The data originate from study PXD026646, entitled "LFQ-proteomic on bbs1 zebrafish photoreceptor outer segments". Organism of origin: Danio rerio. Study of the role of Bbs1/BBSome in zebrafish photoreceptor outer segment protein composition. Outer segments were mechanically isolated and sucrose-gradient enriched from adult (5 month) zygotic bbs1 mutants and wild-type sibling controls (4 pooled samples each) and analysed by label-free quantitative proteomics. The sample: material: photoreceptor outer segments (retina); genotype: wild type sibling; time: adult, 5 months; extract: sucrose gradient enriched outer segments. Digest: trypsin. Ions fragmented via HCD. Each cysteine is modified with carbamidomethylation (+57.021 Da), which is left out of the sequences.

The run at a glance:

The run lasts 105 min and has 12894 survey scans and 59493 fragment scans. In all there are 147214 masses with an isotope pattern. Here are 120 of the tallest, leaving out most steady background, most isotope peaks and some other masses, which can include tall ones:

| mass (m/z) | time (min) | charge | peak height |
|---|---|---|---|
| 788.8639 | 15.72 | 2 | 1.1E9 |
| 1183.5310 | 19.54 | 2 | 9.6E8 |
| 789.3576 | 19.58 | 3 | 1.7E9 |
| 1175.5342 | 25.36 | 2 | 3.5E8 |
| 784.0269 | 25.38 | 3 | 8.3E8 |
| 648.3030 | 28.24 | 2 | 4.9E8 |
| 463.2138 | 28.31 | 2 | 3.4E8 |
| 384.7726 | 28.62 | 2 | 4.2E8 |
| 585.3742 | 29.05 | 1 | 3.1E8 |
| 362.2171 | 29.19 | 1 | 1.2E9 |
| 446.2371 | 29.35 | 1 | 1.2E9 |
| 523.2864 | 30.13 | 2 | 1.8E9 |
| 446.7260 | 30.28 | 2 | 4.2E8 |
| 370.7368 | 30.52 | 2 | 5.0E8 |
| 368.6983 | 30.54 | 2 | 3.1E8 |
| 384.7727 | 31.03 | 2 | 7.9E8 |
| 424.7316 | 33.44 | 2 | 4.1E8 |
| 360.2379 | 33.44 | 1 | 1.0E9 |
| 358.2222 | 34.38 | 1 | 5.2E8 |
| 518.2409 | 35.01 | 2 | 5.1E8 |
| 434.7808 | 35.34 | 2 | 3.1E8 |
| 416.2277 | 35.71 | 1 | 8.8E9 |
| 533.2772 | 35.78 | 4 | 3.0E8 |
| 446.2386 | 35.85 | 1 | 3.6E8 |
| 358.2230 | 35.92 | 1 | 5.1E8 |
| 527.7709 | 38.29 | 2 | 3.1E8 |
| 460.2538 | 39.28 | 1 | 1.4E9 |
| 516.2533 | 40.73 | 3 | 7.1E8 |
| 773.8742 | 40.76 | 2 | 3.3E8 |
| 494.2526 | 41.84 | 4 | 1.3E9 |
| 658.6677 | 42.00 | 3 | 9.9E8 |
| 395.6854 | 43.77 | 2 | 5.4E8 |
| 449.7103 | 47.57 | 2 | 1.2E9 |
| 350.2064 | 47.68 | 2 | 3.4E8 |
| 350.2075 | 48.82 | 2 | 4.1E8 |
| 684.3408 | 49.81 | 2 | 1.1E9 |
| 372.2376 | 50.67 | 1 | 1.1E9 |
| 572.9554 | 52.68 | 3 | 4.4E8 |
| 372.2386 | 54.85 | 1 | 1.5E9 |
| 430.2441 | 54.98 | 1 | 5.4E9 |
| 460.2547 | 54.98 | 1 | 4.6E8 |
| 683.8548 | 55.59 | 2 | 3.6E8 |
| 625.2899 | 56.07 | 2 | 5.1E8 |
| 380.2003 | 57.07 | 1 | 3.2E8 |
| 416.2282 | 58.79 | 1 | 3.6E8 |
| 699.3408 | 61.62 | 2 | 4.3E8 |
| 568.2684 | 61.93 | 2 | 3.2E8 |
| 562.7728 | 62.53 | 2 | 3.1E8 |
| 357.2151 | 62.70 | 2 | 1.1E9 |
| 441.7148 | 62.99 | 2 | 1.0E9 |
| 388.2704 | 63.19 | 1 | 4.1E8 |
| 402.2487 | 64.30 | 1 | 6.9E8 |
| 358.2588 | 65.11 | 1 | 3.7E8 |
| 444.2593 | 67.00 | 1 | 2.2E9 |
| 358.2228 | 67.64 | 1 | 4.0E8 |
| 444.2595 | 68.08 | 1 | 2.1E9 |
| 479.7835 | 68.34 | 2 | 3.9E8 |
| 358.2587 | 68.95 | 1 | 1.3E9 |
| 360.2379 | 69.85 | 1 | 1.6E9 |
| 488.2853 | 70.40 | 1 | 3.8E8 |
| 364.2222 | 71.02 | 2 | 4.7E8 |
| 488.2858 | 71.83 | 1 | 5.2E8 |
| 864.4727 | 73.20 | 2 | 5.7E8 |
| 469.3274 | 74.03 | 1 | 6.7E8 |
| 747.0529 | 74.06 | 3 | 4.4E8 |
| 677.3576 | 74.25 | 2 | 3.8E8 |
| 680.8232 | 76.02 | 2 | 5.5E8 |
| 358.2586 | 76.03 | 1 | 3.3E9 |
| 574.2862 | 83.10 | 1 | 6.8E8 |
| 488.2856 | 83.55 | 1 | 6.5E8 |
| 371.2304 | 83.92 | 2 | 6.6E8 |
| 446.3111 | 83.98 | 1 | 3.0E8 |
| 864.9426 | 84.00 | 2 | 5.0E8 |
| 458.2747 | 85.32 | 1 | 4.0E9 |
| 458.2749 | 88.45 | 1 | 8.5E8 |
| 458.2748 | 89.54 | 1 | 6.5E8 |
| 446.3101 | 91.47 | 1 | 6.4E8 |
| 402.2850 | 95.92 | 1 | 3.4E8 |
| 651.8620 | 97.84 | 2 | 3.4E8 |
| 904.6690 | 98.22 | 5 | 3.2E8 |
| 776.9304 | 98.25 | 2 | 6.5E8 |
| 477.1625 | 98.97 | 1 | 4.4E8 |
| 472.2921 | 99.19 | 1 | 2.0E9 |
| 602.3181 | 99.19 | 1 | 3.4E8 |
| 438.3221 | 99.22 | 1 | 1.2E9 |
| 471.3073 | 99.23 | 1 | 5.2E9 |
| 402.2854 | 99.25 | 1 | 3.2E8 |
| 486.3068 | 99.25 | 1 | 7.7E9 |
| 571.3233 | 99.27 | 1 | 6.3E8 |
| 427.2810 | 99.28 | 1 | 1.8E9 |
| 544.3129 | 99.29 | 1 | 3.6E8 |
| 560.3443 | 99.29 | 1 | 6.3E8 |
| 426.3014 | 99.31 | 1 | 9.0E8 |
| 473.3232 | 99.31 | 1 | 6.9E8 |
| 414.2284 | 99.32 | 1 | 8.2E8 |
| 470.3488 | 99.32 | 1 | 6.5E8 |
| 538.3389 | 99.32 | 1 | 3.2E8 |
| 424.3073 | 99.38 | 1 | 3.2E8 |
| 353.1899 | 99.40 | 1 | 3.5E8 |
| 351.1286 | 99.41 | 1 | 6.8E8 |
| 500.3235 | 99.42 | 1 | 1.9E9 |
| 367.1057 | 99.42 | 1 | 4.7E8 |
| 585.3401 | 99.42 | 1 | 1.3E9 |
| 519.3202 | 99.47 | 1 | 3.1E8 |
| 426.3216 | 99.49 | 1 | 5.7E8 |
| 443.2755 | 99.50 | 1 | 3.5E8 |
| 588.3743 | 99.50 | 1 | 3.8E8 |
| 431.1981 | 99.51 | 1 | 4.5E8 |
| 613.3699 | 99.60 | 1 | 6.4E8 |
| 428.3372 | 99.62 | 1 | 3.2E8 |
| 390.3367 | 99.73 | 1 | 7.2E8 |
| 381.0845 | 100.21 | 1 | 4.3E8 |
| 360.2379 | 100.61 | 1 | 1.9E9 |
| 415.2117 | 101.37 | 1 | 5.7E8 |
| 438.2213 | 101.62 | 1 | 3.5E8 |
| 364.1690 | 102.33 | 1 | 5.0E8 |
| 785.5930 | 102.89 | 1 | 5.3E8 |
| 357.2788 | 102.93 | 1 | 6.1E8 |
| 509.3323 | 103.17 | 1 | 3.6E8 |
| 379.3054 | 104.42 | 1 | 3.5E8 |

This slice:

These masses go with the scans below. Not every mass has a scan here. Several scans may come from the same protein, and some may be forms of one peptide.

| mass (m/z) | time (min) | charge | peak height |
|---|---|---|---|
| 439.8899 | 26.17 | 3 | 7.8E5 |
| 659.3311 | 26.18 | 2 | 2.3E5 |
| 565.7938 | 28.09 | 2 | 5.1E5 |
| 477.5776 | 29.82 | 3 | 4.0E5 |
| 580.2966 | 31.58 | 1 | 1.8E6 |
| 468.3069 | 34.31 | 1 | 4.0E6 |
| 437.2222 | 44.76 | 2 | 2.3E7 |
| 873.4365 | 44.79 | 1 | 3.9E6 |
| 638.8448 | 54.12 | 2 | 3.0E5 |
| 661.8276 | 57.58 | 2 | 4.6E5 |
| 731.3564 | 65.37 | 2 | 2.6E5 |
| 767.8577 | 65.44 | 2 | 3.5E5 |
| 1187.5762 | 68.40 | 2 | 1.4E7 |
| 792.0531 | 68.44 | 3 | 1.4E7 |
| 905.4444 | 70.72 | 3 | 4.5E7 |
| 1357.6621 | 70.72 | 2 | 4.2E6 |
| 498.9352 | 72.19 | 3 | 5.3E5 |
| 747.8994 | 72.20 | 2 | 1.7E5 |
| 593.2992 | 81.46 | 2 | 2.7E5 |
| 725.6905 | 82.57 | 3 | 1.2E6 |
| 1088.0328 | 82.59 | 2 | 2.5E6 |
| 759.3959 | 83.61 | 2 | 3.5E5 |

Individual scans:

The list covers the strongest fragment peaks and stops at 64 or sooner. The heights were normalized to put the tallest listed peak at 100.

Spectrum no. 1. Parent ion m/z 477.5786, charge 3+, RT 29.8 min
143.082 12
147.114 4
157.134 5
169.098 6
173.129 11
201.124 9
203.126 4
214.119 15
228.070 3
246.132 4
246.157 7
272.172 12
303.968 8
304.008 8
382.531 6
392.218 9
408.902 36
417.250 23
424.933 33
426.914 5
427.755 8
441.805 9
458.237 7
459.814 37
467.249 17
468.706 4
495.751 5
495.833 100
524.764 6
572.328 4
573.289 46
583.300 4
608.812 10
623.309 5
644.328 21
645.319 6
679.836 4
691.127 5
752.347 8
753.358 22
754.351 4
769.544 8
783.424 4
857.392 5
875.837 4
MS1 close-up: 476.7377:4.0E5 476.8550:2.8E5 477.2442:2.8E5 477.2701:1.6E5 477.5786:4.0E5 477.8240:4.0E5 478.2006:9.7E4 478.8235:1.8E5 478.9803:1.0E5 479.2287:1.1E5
Rank 1: AAAAPDFQETRPR with an M+1 precursor, 99%
Source protein: Endophilin-B2b isoform X1 (sh3glb2b, A0A8M9Q303)
Fragment ions: b2 143.082, b3 214.119, y2 272.172, y7^2 467.249, y8^2 524.764, y9^2 573.289, y10^2 608.812, y11^2 644.328, b8-18 754.351

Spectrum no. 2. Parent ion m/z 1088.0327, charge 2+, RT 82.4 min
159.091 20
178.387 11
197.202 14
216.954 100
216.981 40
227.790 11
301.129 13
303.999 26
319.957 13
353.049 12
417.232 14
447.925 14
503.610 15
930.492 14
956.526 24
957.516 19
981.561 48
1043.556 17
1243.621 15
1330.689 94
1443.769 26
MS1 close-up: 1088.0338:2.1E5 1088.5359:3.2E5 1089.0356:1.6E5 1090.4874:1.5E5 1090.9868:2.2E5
Rank 1: WNTDNTLGTEINIEDQIAK, 90%
Source protein: Non-selective voltage-gated ion channel VDAC2 (vdac2, Q8AWD0)
Fragment ions: Imm-W 159.091, b2 301.129, y8 930.492, y9 1043.556, y12 1330.689, y13 1443.769

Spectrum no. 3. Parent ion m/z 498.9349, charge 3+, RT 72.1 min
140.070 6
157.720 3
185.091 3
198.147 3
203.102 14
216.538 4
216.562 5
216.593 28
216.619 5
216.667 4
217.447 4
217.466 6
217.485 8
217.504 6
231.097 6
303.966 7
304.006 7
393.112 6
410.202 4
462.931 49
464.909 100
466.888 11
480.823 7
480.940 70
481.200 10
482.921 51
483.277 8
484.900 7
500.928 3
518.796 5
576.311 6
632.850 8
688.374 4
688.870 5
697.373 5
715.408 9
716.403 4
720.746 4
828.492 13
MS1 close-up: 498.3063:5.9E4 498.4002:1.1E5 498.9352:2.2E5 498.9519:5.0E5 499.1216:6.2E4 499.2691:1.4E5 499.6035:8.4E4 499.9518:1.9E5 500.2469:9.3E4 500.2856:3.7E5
Rank 1: TELDAHLENLIAR, 99%
Source protein: Endophilin-B2b isoform X1 (sh3glb2b, A0A8M9Q303)
Fragment ions: a2 203.102, b2 231.097, y8^2 483.277, y9^2 518.796, y10^2 576.311, y11^2 632.850, y12-18^2 688.374, y12-18^2 13C 688.870, y12^2 697.373, y6 715.408, y7 828.492

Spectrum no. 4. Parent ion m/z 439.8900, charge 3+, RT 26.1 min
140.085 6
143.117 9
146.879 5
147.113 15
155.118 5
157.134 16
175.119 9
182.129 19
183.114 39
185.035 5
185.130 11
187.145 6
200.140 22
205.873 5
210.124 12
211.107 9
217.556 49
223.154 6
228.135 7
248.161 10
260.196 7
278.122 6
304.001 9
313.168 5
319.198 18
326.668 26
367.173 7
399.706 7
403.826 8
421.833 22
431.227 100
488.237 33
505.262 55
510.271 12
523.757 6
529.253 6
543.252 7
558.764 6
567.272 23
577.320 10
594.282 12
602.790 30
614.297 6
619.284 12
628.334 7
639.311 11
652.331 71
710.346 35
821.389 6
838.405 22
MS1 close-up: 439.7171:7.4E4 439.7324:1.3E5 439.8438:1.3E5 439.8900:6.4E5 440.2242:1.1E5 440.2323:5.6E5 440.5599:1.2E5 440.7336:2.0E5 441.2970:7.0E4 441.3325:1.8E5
Rank 1: LASAHQAESFTR, 99%
Source protein: Uncharacterized protein ccdc136b isoform X1 (ccdc136b, A0A8M2BBU7)
Fragment ions: a2 157.134, y1 175.119, b2 185.130, int(ASAH) 367.173, y8^2 488.237, y4 510.271, y9^2 523.757, y10-17^2 558.764, y10^2 567.272, y11-17^2 594.282, y11^2 602.790, y5 639.311, y6 710.346, y7-17 821.389, y7 838.405

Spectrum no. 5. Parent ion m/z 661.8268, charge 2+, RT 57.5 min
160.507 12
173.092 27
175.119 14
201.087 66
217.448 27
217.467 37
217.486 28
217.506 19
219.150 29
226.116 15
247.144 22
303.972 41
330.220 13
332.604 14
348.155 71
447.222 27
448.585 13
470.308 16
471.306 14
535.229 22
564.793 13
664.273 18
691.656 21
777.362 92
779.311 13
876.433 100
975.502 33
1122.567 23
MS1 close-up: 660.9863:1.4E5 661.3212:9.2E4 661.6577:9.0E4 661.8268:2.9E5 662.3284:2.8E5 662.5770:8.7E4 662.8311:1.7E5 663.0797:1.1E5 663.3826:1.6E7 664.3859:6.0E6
Rank 1: AEFVVIEDGESK, 99%
Source protein: Paralemmin 1b isoform X1 (palm1b, A0AC58GIN9)
Fragment ions: a2 173.092, b2 201.087, int(FV-28) 219.150, int(FV) 247.144, b3 348.155, b4 447.222, y5 535.229, y6 664.273, y7 777.362, y8 876.433, y9 975.502, y10 1122.567

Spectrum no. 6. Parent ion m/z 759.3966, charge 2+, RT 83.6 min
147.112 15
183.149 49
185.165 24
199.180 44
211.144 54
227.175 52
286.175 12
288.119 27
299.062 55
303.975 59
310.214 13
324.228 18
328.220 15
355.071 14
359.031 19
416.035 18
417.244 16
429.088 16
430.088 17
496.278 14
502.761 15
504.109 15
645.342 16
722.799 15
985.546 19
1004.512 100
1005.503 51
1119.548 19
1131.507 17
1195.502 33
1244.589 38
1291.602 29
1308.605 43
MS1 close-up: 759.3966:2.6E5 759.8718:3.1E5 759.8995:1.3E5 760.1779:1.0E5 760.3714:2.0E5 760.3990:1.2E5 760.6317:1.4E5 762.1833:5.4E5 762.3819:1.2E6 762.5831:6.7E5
Rank 1: LLTADPFDLDAQAK, 90%
Source protein: Protein DDI1 homolog 2 (ddi2, Q6TH22)
Fragment ions: y1 147.112, a2 199.180, b2 227.175, int(LTA) 286.175, int(TAD) 288.119, b3-18 310.214, b3 328.220, y4 417.244, b5-18 496.278, y9^2 502.761, y9 1004.512, y10 1119.548, y12 1291.602

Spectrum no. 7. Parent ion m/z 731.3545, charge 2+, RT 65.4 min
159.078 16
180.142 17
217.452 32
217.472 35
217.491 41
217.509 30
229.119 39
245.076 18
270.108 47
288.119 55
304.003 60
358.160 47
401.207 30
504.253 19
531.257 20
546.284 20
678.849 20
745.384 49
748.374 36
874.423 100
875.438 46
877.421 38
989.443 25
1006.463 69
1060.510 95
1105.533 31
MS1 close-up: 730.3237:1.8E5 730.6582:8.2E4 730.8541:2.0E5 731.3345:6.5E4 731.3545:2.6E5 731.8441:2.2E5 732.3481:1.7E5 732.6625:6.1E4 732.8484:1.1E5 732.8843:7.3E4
Rank 1: ASELWEAQEELR with an M+1 precursor, 99%
Source protein: Uncharacterized protein ccdc136b isoform X1 (ccdc136b, A0A8M2BBU7)
Fragment ions: b2 159.078, b3-18 270.108, b3 288.119, b4 401.207, y4 546.284, y6 745.384, y7 874.423, y8 1060.510

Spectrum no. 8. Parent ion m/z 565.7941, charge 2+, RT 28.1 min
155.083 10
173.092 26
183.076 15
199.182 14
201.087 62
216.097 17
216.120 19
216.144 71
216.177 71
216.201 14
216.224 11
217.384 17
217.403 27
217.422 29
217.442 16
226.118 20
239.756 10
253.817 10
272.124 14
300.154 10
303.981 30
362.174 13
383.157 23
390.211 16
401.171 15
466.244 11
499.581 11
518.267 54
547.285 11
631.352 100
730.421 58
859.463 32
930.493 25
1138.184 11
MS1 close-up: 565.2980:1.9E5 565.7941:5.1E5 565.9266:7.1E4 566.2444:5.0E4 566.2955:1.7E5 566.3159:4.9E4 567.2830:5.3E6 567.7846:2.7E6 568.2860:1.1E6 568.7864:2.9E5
Rank 1: EAAEVLQTNR, 99%
Source protein: NEDD8-conjugating enzyme UBC12 (si:ch1073-205c8.4, A0A0R4IUU4)
Fragment ions: a2 173.092, b2-18 183.076, b2 201.087, int(TN) 216.097, b3 272.124, int(AEV) 300.154, b4-18 383.157, y3 390.211, b4 401.171, y4 518.267, y5 631.352, y6 730.421, y7 859.463, y8 930.493

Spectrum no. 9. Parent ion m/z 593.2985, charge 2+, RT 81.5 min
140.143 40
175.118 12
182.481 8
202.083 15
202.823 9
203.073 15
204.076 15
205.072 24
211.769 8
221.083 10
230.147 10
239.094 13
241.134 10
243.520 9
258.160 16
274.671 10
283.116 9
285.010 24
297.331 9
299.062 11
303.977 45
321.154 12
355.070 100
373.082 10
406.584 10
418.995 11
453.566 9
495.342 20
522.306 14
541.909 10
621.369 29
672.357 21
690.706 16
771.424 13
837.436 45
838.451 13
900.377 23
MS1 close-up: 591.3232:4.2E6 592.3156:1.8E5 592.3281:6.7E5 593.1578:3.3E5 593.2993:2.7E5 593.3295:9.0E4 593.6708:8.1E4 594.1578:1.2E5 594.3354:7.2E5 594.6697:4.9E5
Rank 1: SGGFSEVFSLR, 99%
Source protein: Uncharacterized protein ccdc136b isoform X1 (ccdc136b, A0A8M2BBU7)
Fragment ions: y1 175.118, b3 202.083, y4 522.306, y5 621.369, y7 837.436

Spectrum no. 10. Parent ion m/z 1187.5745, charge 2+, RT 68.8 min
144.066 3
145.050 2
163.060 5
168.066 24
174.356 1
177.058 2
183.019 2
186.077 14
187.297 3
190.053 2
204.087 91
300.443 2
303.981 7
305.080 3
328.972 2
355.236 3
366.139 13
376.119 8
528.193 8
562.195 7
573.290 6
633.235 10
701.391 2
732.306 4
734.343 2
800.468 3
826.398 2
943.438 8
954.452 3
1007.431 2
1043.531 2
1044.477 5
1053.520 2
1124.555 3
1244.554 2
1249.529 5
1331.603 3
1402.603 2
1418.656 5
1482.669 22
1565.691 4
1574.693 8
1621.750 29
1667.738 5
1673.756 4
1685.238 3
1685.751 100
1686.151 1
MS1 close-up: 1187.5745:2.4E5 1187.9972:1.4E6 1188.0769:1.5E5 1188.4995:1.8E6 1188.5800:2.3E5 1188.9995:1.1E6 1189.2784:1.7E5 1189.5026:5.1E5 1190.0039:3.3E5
Rank 1: LLQFAQVGDASAETPGSEPEAEK, 90%
Source protein: Zgc:56548 (rom1b, Q7ZWC5)
Fragment ions: b3 355.236, y5 573.290, b6 701.391, b7 800.468, y9 943.438, y10 1044.477, y12 1244.554, y13 1331.603, y16 1574.693, y17 1673.756

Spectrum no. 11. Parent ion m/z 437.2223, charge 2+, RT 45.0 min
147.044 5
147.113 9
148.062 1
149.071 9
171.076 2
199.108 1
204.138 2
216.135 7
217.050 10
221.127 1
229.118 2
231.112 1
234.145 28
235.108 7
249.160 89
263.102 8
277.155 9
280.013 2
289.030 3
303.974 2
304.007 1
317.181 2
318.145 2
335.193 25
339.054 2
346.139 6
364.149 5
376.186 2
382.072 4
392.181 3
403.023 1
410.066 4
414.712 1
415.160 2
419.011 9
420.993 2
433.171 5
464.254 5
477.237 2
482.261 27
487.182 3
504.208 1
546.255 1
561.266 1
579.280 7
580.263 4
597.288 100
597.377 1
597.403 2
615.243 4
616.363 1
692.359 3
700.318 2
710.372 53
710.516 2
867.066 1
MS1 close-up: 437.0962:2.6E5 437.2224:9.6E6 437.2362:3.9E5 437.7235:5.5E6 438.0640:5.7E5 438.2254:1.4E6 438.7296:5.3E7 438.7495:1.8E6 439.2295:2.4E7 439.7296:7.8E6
Rank 1: YLDFTSK, 99%
Source protein: Zgc:56548 (rom1b, Q7ZWC5)
Fragment ions: y1 147.113, y2-18 216.135, int(LD) 229.118, y2 234.145, int(DF-28) 235.108, a2 249.160, int(DF) 263.102, b2 277.155, y3-18 317.181, y3 335.193, int(DFT-18) 346.139, int(DFT) 364.149, int(LDF) 376.186, b3 392.181, y4-18 464.254, int(LDFT) 477.237, y4 482.261, y5-18 579.280, y5-17 580.263, y5 597.288, y6-18 692.359, y6 710.372

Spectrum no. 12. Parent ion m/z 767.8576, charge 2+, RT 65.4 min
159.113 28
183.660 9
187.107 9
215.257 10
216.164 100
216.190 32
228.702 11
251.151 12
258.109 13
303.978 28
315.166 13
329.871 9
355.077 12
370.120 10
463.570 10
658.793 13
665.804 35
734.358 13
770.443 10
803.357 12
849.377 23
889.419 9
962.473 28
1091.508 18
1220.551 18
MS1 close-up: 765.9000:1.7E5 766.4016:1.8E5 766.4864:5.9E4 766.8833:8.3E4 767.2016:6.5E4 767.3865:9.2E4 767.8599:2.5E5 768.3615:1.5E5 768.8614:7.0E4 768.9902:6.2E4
Rank 1: SVQEELDSLEEEK, 99%
Source protein: Uncharacterized protein ccdc136b isoform X1 (ccdc136b, A0A8M2BBU7)
Fragment ions: a2 159.113, b2 187.107, b3 315.166, y11-18^2 665.804, y6 734.358, y7 849.377, y8 962.473, y9 1091.508, y10 1220.551

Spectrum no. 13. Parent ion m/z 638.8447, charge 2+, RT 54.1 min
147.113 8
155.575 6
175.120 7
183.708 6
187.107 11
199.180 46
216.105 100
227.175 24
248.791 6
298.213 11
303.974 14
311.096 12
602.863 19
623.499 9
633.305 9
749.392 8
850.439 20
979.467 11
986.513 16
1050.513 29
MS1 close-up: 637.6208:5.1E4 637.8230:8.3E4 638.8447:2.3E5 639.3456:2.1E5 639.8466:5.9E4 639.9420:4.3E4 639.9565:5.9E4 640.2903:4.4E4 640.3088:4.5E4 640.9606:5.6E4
Rank 1: LLAETADM[+15.9949]IGVK, 90%
Source protein: Calcium-binding protein 1b (cabp1b, Q6DH19)
Fragment ions: y1 147.113, a2 199.180, b2 227.175, b3 298.213, y7 749.392, y8 850.439, y9 979.467, y10-64 986.513, y10 1050.513

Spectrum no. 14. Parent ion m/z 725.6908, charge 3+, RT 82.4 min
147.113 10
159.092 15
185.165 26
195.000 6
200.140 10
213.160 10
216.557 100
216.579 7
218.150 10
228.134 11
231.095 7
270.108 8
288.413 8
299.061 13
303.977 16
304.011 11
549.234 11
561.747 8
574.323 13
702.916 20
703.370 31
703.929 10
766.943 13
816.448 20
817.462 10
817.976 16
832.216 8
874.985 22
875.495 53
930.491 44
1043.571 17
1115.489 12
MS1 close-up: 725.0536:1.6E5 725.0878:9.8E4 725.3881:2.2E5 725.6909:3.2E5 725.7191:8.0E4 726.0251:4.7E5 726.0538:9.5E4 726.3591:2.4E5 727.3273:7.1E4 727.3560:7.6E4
Rank 1: WNTDNTLGTEINIEDQIAK, 90%
Source protein: Non-selective voltage-gated ion channel VDAC2 (vdac2, Q8AWD0)
Fragment ions: y1 147.113, Imm-W 159.092, y2-18 200.140, y2 218.150, y5 574.323, y6 703.370, y7 816.448, y8 930.491, y9 1043.571

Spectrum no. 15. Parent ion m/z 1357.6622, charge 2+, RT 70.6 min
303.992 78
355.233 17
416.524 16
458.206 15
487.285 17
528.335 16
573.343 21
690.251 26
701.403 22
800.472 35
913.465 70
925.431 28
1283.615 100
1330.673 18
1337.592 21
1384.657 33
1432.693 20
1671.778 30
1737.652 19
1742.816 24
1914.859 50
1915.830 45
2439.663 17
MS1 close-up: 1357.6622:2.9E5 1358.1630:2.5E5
Against scan 10, this peptide measures about 340.18 Da heavier. Shared peaks include scan 10's b3, b6 and b7. Shifted by that mass: that scan's y5 to 913.465 (y9 here), y9 to 1283.615 (y13 here), y10 to 1384.657 (y14 here), y13 to 1671.778 (y17 here), y16 to 1914.859 (y20 here).
Rank 1: LLQFAQVGDASAETPGSEPEAEKPATA, 90%
Source protein: Zgc:56548 (rom1b, Q7ZWC5)
Fragment ions: b3 355.233, y5 487.285, b5 573.343, b6 701.403, b7 800.472, y9 913.465, y13 1283.615, b13 1330.673, y14 1384.657, y17 1671.778, y18 1742.816, y20 1914.859

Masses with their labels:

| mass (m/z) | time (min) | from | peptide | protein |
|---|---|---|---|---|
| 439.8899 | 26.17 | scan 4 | LASAHQAESFTR | ccdc136b |
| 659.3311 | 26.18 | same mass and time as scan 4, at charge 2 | LASAHQAESFTR | ccdc136b |
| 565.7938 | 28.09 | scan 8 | EAAEVLQTNR | NEDD8-conjugating enzyme UBC12 (A0A0R4IUU4) |
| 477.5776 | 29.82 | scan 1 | AAAAPDFQETRPR with an M+1 precursor | sh3glb2b |
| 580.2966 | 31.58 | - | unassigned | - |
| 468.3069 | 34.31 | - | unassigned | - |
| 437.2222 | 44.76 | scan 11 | YLDFTSK | rom1b |
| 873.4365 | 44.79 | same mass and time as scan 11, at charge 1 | YLDFTSK | rom1b |
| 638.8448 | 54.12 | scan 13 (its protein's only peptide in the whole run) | LLAETADM[+15.9949]IGVK | cabp1b (rests on one peptide) |
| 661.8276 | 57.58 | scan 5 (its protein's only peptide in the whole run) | AEFVVIEDGESK | palm1b (rests on one peptide) |
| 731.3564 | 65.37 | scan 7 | ASELWEAQEELR with an M+1 precursor | ccdc136b |
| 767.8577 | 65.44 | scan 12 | SVQEELDSLEEEK | ccdc136b |
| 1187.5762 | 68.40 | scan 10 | LLQFAQVGDASAETPGSEPEAEK | rom1b |
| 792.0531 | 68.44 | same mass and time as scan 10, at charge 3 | LLQFAQVGDASAETPGSEPEAEK | rom1b |
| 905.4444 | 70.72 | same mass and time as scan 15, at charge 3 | LLQFAQVGDASAETPGSEPEAEKPATA | rom1b |
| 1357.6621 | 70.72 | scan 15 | LLQFAQVGDASAETPGSEPEAEKPATA | rom1b |
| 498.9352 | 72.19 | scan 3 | TELDAHLENLIAR | sh3glb2b |
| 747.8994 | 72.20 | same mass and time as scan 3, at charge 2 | TELDAHLENLIAR | sh3glb2b |
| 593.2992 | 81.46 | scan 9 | SGGFSEVFSLR | ccdc136b |
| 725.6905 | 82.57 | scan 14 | WNTDNTLGTEINIEDQIAK | vdac2 |
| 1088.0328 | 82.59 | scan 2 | WNTDNTLGTEINIEDQIAK | vdac2 |
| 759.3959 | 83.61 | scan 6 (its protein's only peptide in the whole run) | LLTADPFDLDAQAK | ddi2 (rests on one peptide) |

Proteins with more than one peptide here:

- Scans 1 and 3: 2 peptides of Endophilin-B2b isoform X1 (sh3glb2b, A0A8M9Q303). These scans cover residues 33-45 and 190-202 of its 421 residues.
- Scans 4, 7, 9 and 12: 4 peptides of Uncharacterized protein ccdc136b isoform X1 (ccdc136b, A0A8M2BBU7). These scans cover residues 132-143, 154-178 and 355-365 of its 460 residues.
- Scans 10, 11 and 15: 3 peptides of Zgc:56548 (rom1b, Q7ZWC5). These scans cover residues 184-190 and 326-352 of its 352 residues.